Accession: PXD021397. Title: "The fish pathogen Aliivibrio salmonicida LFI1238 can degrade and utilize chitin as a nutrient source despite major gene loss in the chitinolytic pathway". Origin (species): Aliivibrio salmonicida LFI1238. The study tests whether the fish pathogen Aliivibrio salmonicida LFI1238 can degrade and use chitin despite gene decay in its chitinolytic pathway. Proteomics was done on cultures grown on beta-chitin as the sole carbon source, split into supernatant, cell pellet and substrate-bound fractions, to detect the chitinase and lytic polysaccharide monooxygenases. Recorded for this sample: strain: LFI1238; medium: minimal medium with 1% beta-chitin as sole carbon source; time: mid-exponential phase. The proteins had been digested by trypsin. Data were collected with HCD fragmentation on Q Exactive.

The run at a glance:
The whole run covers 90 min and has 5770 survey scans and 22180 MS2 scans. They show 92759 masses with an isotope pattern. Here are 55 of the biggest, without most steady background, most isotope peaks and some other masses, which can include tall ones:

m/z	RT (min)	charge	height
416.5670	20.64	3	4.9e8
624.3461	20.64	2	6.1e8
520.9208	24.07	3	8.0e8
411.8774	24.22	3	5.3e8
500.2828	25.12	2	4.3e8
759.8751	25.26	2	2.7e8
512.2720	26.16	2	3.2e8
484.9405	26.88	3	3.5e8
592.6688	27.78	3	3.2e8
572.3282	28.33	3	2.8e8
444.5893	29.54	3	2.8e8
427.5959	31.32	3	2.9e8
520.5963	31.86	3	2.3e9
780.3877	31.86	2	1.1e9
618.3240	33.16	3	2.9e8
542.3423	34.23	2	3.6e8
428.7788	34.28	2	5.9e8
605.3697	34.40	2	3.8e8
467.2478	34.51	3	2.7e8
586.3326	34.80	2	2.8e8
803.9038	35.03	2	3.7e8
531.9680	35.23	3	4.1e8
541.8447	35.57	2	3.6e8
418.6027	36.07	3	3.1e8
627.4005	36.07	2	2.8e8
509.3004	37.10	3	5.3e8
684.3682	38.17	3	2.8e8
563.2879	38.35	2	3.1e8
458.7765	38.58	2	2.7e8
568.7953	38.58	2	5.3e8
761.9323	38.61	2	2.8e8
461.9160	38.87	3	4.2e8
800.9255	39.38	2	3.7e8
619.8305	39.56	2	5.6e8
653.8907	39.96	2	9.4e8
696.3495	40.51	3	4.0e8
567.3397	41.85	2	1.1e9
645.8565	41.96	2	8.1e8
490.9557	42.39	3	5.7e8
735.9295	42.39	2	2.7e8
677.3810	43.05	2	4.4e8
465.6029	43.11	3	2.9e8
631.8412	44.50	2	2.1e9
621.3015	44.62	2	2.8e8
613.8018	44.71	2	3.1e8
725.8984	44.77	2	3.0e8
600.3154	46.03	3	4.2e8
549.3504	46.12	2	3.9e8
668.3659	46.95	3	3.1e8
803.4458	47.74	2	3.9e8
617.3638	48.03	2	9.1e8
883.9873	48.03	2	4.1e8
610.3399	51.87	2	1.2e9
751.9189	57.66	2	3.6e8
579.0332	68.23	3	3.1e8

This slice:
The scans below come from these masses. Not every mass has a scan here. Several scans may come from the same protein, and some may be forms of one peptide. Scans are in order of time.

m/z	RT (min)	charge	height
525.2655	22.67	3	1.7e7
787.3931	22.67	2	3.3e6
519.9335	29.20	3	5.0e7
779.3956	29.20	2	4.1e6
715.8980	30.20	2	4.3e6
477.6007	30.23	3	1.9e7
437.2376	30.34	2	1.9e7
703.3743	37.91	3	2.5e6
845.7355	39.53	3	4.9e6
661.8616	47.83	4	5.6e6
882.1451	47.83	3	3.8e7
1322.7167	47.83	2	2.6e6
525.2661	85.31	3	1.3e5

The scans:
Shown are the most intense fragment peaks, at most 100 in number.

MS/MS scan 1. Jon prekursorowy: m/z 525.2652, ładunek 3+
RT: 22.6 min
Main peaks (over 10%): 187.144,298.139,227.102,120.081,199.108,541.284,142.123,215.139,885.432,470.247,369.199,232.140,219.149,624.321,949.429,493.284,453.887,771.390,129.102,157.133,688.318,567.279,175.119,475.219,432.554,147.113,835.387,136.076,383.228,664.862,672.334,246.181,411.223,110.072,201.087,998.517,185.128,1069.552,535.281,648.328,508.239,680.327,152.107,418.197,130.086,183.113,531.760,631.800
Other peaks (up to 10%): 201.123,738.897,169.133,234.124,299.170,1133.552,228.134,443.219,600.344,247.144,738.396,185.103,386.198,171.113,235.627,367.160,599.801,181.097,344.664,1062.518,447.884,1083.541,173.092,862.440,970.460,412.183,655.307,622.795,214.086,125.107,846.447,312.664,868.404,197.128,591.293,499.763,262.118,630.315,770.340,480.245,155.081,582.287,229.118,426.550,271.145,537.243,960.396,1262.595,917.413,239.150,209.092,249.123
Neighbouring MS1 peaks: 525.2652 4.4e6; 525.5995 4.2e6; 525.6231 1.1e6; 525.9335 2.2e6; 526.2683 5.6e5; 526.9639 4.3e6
Explained peaks:
110.072 → H immonium
120.081 → F immonium
175.119 → y1
185.103 → y3^2
187.144 → a2
197.128 → b2-18
215.139 → b2
232.140 → y2
235.627 → y4^2
271.145 → y5^2
298.139 → int(PEA)
299.170 → int(AIN)
312.664 → y6-64^2
344.664 → y6^2
369.199 → y3
386.198 → y7-64^2
411.223 → int(PEAI)
418.197 → y7^2
443.219 → y8-64^2
453.887 → y12^3
470.247 → y4
475.219 → y8^2
499.763 → y9-64^2
531.760 → y9^2
535.281 → y10-64^2
541.284 → y5
567.279 → y10^2
599.801 → y11-64^2
622.795 → y11-18^2
624.321 → y6-64
631.800 → y11^2
648.328 → y12-64^2
672.334 → int(PEAINF)
680.327 → y12^2
688.318 → y6
771.390 → y7-64
835.387 → y7
885.432 → y8-64
949.429 → y8
998.517 → y9-64
1062.518 → y9
1069.552 → y10-64
1133.552 → y10
1262.595 → y11
Leading candidate: ITPEAINFM[+15.9949]ATHGR
Confidence: confident
Could also be: none in contention
Source protein: 3,4-dihydroxy-2-butanone 4-phosphate synthase (ribBA, B6EI98)

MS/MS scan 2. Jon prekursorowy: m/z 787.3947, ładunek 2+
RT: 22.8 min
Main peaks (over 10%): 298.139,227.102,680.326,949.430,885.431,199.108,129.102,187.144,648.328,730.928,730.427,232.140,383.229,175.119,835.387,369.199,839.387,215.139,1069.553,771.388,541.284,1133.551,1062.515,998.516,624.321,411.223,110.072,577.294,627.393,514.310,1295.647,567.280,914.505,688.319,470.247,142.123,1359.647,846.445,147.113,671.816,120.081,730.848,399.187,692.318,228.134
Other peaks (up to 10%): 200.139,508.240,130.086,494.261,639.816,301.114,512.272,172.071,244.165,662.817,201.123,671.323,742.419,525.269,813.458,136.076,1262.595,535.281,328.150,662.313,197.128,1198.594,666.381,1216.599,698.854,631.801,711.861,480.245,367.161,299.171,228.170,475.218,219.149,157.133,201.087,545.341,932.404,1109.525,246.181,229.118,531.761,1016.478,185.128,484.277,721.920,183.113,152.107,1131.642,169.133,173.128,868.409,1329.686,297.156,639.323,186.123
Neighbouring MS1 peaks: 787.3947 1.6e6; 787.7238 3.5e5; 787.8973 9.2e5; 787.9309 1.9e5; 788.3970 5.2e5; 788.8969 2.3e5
The same neutral mass as scan 1, in a different charge state and at about the same time. The peaks in common include scan 1's y8^2, y9, y9^2, y10, y10^2, y11, y11^2 and y12^2.
Explained peaks:
110.072 → H immonium
120.081 → F immonium
175.119 → y1
187.144 → a2
197.128 → b2-18
215.139 → b2
232.140 → y2
298.139 → int(PEA)
299.171 → int(AIN)
328.150 → int(TPE)
369.199 → y3
399.187 → int(TPEA)
411.223 → int(PEAI)
470.247 → y4
475.218 → y8^2
484.277 → a5
494.261 → b5-18
512.272 → b5
525.269 → int(PEAIN)
531.761 → y9^2
535.281 → y10-64^2
541.284 → y5
567.280 → y10^2
624.321 → y6-64
631.801 → y11^2
648.328 → y12-64^2
662.817 → b12-18^2
671.323 → y12-18^2
680.326 → y12^2
688.319 → y6
698.854 → y13-64^2
730.848 → y13^2
771.388 → y7-64
835.387 → y7
885.431 → y8-64
932.404 → y8-17
949.430 → y8
998.516 → y9-64
1016.478 → b9-17
1062.515 → y9
1069.553 → y10-64
1133.551 → y10
1198.594 → y11-64
1262.595 → y11
1295.647 → y12-64
1359.647 → y12
Leading candidate: ITPEAINFM[+15.9949]ATHGR
Confidence: confident
Could also be: none in contention
Source protein: 3,4-dihydroxy-2-butanone 4-phosphate synthase (ribBA, B6EI98)

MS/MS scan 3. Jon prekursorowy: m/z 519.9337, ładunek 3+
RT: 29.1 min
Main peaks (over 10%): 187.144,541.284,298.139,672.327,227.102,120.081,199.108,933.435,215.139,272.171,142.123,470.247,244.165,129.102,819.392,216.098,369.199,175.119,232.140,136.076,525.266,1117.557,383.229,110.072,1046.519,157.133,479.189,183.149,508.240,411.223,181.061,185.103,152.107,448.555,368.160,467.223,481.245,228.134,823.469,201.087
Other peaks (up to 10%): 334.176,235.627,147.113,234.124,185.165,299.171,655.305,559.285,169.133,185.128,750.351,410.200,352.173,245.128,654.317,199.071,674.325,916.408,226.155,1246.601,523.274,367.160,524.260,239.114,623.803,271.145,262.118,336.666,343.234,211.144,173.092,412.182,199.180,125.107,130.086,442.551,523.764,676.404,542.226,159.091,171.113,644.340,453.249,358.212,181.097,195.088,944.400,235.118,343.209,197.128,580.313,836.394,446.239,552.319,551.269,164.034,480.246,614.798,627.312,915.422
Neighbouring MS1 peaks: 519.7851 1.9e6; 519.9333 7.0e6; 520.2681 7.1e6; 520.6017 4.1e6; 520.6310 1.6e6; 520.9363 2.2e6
Against scan 1, this peptide measures about 15.99 Da lighter. Shared peaks include that scan's y1, y2, y3, y3^2, y4, y4^2, y5 and y5^2. Shifted by that mass, divided by the ion's charge: scan 1's y6 to 672.327, y6^2 to 336.666, y7 to 819.392, y7^2 to 410.200, y8 to 933.435.
Explained peaks:
110.072 → H immonium
120.081 → F immonium
157.133 → int(AI-28)
171.113 → int(TP-28)
173.092 → int(AT)
175.119 → y1
181.097 → int(TP-18)
185.103 → y3^2
185.128 → int(AI)
187.144 → a2
195.088 → int(HG)
197.128 → b2-18
199.108 → int(TP)
201.087 → int(EA)
215.139 → b2
227.102 → int(PE)
228.134 → int(IN)
232.140 → y2
234.124 → int(NF-28)
235.627 → y4^2
239.114 → int(TH)
262.118 → int(NF)
271.145 → y5^2
298.139 → int(PEA)
299.171 → int(AIN)
336.666 → y6^2
352.173 → y3-17
369.199 → y3
410.200 → y7^2
411.223 → int(PEAI)
446.239 → int(AINF)
448.555 → y12^3
467.223 → y8^2
470.247 → y4
523.274 → y5-18
523.764 → y9^2
524.260 → y5-17
525.266 → int(PEAIN)
541.284 → y5
559.285 → y10^2
614.798 → y11-18^2
623.803 → y11^2
654.317 → y6-18
672.327 → y6
819.392 → y7
915.422 → y8-18
916.408 → y8-17
933.435 → y8
1046.519 → y9
1117.557 → y10
1246.601 → y11
Leading candidate: ITPEAINFMATHGR
Confidence: confident
Could also be: none in contention
Source protein: 3,4-dihydroxy-2-butanone 4-phosphate synthase (ribBA, B6EI98)

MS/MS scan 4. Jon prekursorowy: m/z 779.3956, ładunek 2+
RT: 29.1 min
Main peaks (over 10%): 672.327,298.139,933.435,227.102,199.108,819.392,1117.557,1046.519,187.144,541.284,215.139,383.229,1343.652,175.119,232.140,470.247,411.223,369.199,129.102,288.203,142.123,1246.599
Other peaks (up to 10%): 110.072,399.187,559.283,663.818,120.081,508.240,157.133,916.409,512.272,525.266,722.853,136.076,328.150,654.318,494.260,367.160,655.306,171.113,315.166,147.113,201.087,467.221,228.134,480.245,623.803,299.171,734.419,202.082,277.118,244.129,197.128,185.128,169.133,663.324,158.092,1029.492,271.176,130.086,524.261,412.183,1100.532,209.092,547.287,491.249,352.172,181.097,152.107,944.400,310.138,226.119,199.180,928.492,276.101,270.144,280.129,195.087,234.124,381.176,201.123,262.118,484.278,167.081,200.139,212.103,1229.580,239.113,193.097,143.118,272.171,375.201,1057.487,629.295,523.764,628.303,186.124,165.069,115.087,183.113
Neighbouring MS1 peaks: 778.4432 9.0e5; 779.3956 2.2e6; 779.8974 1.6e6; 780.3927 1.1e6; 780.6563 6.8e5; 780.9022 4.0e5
Same neutral mass as scan 3, in a different charge state and at about the same time. Shared peaks include that scan's y8, y8^2, y9, y9^2, y10, y10^2, y11 and y11^2.
Explained peaks:
110.072 → H immonium
120.081 → F immonium
157.133 → int(AI-28)
158.092 → y1-17
171.113 → int(TP-28)
175.119 → y1
181.097 → int(TP-18)
185.128 → int(AI)
187.144 → a2
195.087 → int(HG)
197.128 → b2-18
199.108 → int(TP)
200.139 → int(IN-28)
201.087 → int(EA)
209.092 → int(PE-18)
215.139 → b2
227.102 → int(PE)
228.134 → int(IN)
232.140 → y2
234.124 → int(NF-28)
239.113 → int(TH)
262.118 → int(NF)
280.129 → int(PEA-18)
298.139 → int(PEA)
299.171 → int(AIN)
310.138 → int(TPE-18)
328.150 → int(TPE)
352.172 → y3-17
369.199 → y3
375.201 → int(INF)
399.187 → int(TPEA)
411.223 → int(PEAI)
467.221 → y8^2
470.247 → y4
484.278 → a5
494.260 → b5-18
512.272 → b5
523.764 → y9^2
524.261 → y5-17
525.266 → int(PEAIN)
541.284 → y5
559.283 → y10^2
623.803 → y11^2
654.318 → y6-18
663.324 → y12-18^2
672.327 → y6
722.853 → y13^2
819.392 → y7
916.409 → y8-17
933.435 → y8
1029.492 → y9-17
1046.519 → y9
1100.532 → y10-17
1117.557 → y10
1229.580 → y11-17
1246.599 → y11
1343.652 → y12
Leading candidate: ITPEAINFMATHGR
Confidence: confident
Could also be: none in contention
Source protein: 3,4-dihydroxy-2-butanone 4-phosphate synthase (ribBA, B6EI98)

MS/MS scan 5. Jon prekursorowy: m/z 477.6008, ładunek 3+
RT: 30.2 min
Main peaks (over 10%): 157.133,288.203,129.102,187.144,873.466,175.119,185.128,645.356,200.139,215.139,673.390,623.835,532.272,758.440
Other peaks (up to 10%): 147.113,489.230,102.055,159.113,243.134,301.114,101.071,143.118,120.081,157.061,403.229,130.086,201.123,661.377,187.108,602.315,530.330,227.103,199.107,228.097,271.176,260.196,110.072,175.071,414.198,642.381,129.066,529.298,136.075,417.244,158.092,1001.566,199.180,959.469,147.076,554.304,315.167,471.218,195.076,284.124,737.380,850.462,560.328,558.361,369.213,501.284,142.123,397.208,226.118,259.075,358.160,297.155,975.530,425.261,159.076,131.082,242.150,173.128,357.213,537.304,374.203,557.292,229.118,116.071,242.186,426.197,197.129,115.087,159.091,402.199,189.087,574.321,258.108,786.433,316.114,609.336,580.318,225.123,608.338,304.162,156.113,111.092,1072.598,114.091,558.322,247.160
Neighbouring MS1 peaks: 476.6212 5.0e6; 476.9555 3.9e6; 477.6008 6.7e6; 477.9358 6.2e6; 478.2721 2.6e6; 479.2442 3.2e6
Explained peaks:
102.055 → E immonium
131.082 → int(SA-28)
147.076 → int(SS-28)
157.061 → int(SS-18)
157.133 → a2
158.092 → y1-17
159.076 → int(SA)
173.128 → int(IS-28)
175.071 → int(SS)
175.119 → y1
185.128 → b2
200.139 → int(AK)
201.123 → int(IS)
215.139 → int(IE-28)
225.123 → int(IE-18)
229.118 → int(DI)
243.134 → int(IE)
271.176 → y2-17
288.203 → y2
315.167 → int(AKD)
357.213 → int(KDI)
358.160 → int(IED)
374.203 → int(SSAK)
402.199 → int(SAKD)
403.229 → y3
501.284 → y8^2
530.330 → a6
532.272 → y4
558.322 → b6
580.318 → y10^2
623.835 → y11^2
645.356 → y5
758.440 → y6
786.433 → b8
873.466 → y7
1001.566 → y8
1072.598 → y9
Leading candidate: AISSAKDIIEDIR
Confidence: confident
Could also be: none in contention
Source protein: 3,4-dihydroxy-2-butanone 4-phosphate synthase (ribBA, B6EI98)

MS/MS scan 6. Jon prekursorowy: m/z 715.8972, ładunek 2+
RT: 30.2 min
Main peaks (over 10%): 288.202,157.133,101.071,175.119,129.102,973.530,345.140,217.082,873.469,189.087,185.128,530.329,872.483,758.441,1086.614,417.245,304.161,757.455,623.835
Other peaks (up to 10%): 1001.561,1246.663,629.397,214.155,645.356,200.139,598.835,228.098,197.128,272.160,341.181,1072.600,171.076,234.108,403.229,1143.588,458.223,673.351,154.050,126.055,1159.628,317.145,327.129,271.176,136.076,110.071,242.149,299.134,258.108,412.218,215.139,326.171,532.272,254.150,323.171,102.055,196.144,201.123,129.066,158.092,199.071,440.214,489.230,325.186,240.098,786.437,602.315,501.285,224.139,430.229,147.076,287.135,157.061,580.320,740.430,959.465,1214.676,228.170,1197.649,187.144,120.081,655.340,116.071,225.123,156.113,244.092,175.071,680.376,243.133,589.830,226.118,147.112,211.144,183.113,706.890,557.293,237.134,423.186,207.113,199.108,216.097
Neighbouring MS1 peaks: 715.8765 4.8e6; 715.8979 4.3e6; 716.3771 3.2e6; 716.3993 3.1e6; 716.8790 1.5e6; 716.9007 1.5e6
The same neutral mass as scan 5, at another charge and at about the same time. Shared peaks include scan 5's y5, y6, y7, y8, y8^2, y9, y10^2 and y11^2.
Explained peaks:
102.055 → E immonium
147.076 → int(SS-28)
157.061 → int(SS-18)
157.133 → a2
158.092 → y1-17
175.071 → int(SS)
175.119 → y1
183.113 → int(IS-18)
185.128 → b2
200.139 → int(AK)
201.123 → int(IS)
215.139 → int(IE-28)
225.123 → int(IE-18)
243.133 → int(IE)
254.150 → b3-18
271.176 → y2-17
272.160 → b3
288.202 → y2
341.181 → b4-18
403.229 → y3
412.218 → b5-18
430.229 → b5
501.285 → y8^2
532.272 → y4
580.320 → y10^2
623.835 → y11^2
645.356 → y5
655.340 → b7-18
673.351 → b7
680.376 → y12^2
706.890 → p-18^2
740.430 → y6-18
758.441 → y6
786.437 → b8
873.469 → y7
1001.561 → y8
1072.600 → y9
1143.588 → b11
1159.628 → y10
1246.663 → y11
Leading candidate: AISSAKDIIEDIR
Confidence: confident
Could also be: none in contention
Source protein: 3,4-dihydroxy-2-butanone 4-phosphate synthase (ribBA, B6EI98)
Probable co-eluting peptide: SEQLTDQVLIER/2 at m/z 715.88, with b2 217.082, y2 304.161, b3 345.140, y3 417.245, b4 458.223, y4 530.329, y5 629.397, y6 757.455, y7 872.483, y8 973.530, y9 1086.614, y10 1214.676

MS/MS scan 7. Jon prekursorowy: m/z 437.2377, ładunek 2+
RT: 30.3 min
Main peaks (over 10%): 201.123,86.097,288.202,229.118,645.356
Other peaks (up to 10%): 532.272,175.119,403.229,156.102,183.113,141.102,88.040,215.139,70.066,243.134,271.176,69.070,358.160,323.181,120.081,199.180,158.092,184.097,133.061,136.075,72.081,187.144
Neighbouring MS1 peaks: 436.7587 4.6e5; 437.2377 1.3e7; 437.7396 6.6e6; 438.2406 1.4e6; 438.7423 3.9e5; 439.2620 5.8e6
Explained peaks:
86.097 → L/I immonium
88.040 → a1
158.092 → y1-17
175.119 → y1
201.123 → a2
215.139 → int(IE-28)
229.118 → b2
243.134 → int(IE)
271.176 → y2-17
288.202 → y2
323.181 → y5^2
358.160 → int(IED)
403.229 → y3
532.272 → y4
645.356 → y5
Leading candidate: DIIEDIR
Confidence: possible
Could also be: DLIEDIR, possible
Source protein: 3,4-dihydroxy-2-butanone 4-phosphate synthase (ribBA, B6EI98)

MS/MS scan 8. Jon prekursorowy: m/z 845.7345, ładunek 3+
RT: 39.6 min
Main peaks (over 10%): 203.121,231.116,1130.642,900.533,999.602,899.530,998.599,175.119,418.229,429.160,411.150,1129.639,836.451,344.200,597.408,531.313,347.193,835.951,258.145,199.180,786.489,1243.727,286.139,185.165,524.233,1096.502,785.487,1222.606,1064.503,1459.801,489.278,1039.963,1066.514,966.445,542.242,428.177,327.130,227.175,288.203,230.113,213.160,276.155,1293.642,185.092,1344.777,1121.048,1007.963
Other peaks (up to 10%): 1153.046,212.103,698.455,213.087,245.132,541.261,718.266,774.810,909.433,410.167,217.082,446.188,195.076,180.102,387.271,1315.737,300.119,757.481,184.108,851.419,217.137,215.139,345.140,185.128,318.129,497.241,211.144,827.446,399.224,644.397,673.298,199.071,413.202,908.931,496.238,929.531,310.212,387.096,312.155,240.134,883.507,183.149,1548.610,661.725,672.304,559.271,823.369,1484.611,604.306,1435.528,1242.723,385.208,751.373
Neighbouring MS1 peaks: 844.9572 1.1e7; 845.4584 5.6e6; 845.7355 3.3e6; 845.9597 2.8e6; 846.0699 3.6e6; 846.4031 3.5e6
Explained peaks:
203.121 → a2
231.116 → b2
258.145 → y2-18
276.155 → y2
286.139 → int(GDL)
344.200 → b3
347.193 → y3
385.208 → int(IAAE)
399.224 → int(GDLI)
418.229 → y4
531.313 → y5
644.397 → y6
673.298 → b11-18^2
757.481 → y7
851.419 → y15^2
908.931 → y16^2
909.433 → y16^2 M+1
929.531 → y9
966.445 → y17^2
1007.963 → y18-64^2
1039.963 → y18^2
1064.503 → y19-64^2
1096.502 → y19^2
1121.048 → y20-64^2
1153.046 → y20^2
Leading candidate: MVILM[+15.9949]DDEDRENEGDLIIAAEK
Confidence: confident
Could also be: none in contention
Source protein: 3,4-dihydroxy-2-butanone 4-phosphate synthase (ribBA, B6EI98)
Probable co-eluting peptide: QTDTLMVNSTPIVIR/2 at m/z 844.46, with y1 175.119, b2 230.113, y2 288.203, b3 345.140, y3 387.271, b4 446.188, b5 559.271, y5 597.408, y6 698.455, y7 785.487, y8 899.530, y9 998.599, y10 1129.639, y11 1242.723

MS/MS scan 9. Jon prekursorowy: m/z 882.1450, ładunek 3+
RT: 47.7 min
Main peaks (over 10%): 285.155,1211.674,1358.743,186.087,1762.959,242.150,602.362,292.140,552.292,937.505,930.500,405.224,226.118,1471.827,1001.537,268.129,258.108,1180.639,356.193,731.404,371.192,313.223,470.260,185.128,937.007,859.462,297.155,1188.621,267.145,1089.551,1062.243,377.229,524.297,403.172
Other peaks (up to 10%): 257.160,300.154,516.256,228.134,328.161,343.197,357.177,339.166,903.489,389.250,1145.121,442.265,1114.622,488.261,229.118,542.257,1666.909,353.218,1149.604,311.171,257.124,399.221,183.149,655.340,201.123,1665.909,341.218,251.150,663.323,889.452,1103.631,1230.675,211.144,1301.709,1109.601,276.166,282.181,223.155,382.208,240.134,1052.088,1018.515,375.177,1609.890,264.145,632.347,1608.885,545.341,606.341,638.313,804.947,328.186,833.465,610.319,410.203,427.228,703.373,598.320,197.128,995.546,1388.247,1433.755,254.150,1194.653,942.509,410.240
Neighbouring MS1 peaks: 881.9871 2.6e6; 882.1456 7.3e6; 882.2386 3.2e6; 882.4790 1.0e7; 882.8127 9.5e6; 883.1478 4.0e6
Explained peaks:
183.149 → int(PL-28)
185.128 → int(LA)
186.087 → b2
201.123 → int(DL-28)
211.144 → int(PL)
223.155 → int(HI-28)
226.118 → int(QP)
228.134 → int(VQ)
229.118 → int(DL)
242.150 → int(AVA)
251.150 → int(HI)
257.160 → a3
258.108 → int(QE)
267.145 → b3-18
268.129 → b3-17
276.166 → y2
282.181 → int(PLA)
285.155 → b3
292.140 → int(PGH)
300.154 → int(ADL)
328.186 → int(DLV)
339.166 → b4-17
341.218 → int(LVQ)
353.218 → int(PLAA)
356.193 → b4
357.177 → int(VAAD)
371.192 → int(AADL)
382.208 → int(VQPG)
389.250 → y3
399.221 → int(ADLV)
405.224 → int(PGHI)
410.203 → b5-17
427.228 → b5
542.257 → b6
545.341 → y5
552.292 → int(PGHIF)
602.362 → y6
606.341 → y12^2
610.319 → int(PLAAQE)
638.313 → b7-17
655.340 → b7
731.404 → y7
804.947 → y15^2
859.462 → y8
930.500 → y9
937.007 → y18-18^2
937.505 → y18-17^2
995.546 → y19^2
1001.537 → y10
1052.088 → y20^2
1109.601 → y21^2
1114.622 → y11
1145.121 → y22^2
1180.639 → y23^2
1194.653 → y12-17
1211.674 → y12
1358.743 → y13
1433.755 → b14
1471.827 → y14
1608.885 → y15
1609.890 → y15 M+1
1665.909 → y16
1666.909 → y16 M+1
1762.959 → y17
Leading candidate: NAVAADLVQPGHIFPLAAQEGGVLTR
Confidence: confident
Could also be: none in contention
Source protein: 3,4-dihydroxy-2-butanone 4-phosphate synthase (ribBA, B6EI98)

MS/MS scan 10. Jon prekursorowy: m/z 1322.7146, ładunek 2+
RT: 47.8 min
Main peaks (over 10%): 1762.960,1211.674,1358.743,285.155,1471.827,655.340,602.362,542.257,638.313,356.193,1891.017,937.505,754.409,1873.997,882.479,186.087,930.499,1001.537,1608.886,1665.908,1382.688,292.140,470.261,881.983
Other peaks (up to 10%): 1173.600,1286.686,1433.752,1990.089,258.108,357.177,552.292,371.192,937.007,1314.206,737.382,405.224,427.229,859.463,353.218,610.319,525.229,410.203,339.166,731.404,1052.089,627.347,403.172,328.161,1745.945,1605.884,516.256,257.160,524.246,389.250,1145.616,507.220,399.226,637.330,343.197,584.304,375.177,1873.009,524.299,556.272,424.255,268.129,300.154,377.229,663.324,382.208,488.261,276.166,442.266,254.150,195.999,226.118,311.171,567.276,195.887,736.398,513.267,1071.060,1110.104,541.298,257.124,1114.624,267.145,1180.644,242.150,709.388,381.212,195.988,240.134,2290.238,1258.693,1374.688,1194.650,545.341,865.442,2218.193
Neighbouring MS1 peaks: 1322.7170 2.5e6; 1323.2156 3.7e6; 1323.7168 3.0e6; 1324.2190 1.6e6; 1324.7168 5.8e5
Same neutral mass as scan 9, at another charge and at about the same time. The peaks in common include that scan's y12, y13, y14, y15, y16, y17, y20^2 and y23^2.
Explained peaks:
186.087 → b2
226.118 → int(QP)
242.150 → int(AVA)
257.160 → a3
258.108 → int(QE)
267.145 → b3-18
268.129 → b3-17
276.166 → y2
285.155 → b3
292.140 → int(PGH)
300.154 → int(ADL)
339.166 → b4-17
353.218 → int(PLAA)
356.193 → b4
357.177 → int(VAAD)
371.192 → int(AADL)
382.208 → int(VQPG)
389.250 → y3
399.226 → int(ADLV)
405.224 → int(PGHI)
410.203 → b5-17
427.229 → b5
524.246 → b6-18
525.229 → b6-17
542.257 → b6
545.341 → y5
552.292 → int(PGHIF)
602.362 → y6
610.319 → int(PLAAQE)
627.347 → a7
637.330 → b7-18
638.313 → b7-17
655.340 → b7
731.404 → y7
736.398 → b8-18
737.382 → b8-17
754.409 → b8
859.463 → y8
865.442 → b9-17
881.983 → y17^2
882.479 → y17^2 M+1
930.499 → y9
937.007 → y18-18^2
937.505 → y18-17^2
1001.537 → y10
1052.089 → y20^2
1114.624 → y11
1173.600 → b12
1180.644 → y23^2
1194.650 → y12-17
1211.674 → y12
1258.693 → a13
1286.686 → b13
1314.206 → p-17^2
1358.743 → y13
1433.752 → b14
1471.827 → y14
1608.886 → y15
1665.908 → y16
1745.945 → y17-17
1762.960 → y17
1873.009 → y18-18
1873.997 → y18-17
1891.017 → y18
1990.089 → y19
2218.193 → y21
Leading candidate: NAVAADLVQPGHIFPLAAQEGGVLTR
Confidence: confident
Could also be: none in contention
Source protein: 3,4-dihydroxy-2-butanone 4-phosphate synthase (ribBA, B6EI98)

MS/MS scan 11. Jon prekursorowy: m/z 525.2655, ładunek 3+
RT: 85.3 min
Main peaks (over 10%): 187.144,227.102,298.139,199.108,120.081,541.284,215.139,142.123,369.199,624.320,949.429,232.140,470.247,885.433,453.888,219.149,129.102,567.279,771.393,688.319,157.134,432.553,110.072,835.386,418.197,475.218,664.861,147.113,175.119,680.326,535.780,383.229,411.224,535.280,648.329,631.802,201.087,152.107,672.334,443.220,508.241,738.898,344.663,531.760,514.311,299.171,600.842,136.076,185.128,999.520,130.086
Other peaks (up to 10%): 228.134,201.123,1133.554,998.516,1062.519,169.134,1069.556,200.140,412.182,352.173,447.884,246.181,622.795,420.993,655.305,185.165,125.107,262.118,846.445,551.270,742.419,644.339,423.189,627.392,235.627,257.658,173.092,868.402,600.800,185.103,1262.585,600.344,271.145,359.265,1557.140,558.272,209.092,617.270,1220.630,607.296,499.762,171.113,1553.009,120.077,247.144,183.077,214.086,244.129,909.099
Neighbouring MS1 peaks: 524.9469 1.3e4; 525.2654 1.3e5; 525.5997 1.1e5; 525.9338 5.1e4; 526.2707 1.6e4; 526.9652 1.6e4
Same neutral mass as scan 2, at another charge, but 63 min later. Shared peaks include scan 2's y8^2, y9, y9^2, y10, y10^2, y11, y11^2 and y12^2.
Explained peaks:
110.072 → H immonium
120.081 → F immonium
157.134 → int(AI-28)
171.113 → int(TP-28)
173.092 → int(AT)
175.119 → y1
183.077 → int(EA-18)
185.103 → y3^2
185.128 → int(AI)
187.144 → a2
199.108 → int(TP)
200.140 → int(IN-28)
201.087 → int(EA)
209.092 → int(PE-18)
215.139 → b2
227.102 → int(PE)
228.134 → int(IN)
232.140 → y2
235.627 → y4^2
262.118 → int(NF)
271.145 → y5^2
298.139 → int(PEA)
299.171 → int(AIN)
344.663 → y6^2
352.173 → y3-17
369.199 → y3
411.224 → int(PEAI)
418.197 → y7^2
443.220 → y8-64^2
453.888 → y12^3
470.247 → y4
475.218 → y8^2
499.762 → y9-64^2
531.760 → y9^2
535.280 → y10-64^2
535.780 → y10-64^2 M+1
541.284 → y5
558.272 → y10-18^2
567.279 → y10^2
622.795 → y11-18^2
624.320 → y6-64
631.802 → y11^2
648.329 → y12-64^2
672.334 → int(PEAINF)
680.326 → y12^2
688.319 → y6
771.393 → y7-64
835.386 → y7
885.433 → y8-64
949.429 → y8
998.516 → y9-64
999.520 → y9-64 M+1
1062.519 → y9
1069.556 → y10-64
1133.554 → y10
1262.585 → y11
Leading candidate: ITPEAINFM[+15.9949]ATHGR
Confidence: confident
Could also be: none in contention
Source protein: 3,4-dihydroxy-2-butanone 4-phosphate synthase (ribBA, B6EI98)

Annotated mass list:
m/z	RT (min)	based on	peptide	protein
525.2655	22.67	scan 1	ITPEAINFM[+15.9949]ATHGR	ribBA
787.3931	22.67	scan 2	ITPEAINFM[+15.9949]ATHGR	ribBA
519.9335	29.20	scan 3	ITPEAINFMATHGR	ribBA
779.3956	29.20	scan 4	ITPEAINFMATHGR	ribBA
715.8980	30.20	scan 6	AISSAKDIIEDIR	ribBA
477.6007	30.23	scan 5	AISSAKDIIEDIR	ribBA
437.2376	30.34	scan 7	DIIEDIR (I or L uncertain)	ribBA
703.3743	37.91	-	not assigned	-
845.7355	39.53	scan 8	MVILM[+15.9949]DDEDRENEGDLIIAAEK	ribBA
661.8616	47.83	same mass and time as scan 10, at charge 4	NAVAADLVQPGHIFPLAAQEGGVLTR	ribBA
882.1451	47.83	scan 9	NAVAADLVQPGHIFPLAAQEGGVLTR	ribBA
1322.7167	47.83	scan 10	NAVAADLVQPGHIFPLAAQEGGVLTR	ribBA
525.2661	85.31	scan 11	ITPEAINFM[+15.9949]ATHGR	ribBA

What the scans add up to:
- Scans 1, 2, 3, 4, 5, 6, 7, 8, 9, 10 and 11: 5 peptides of 3,4-dihydroxy-2-butanone 4-phosphate synthase (ribBA, B6EI98). These scans cover residues 2-14, 18-53 and 115-140 of its 369 residues.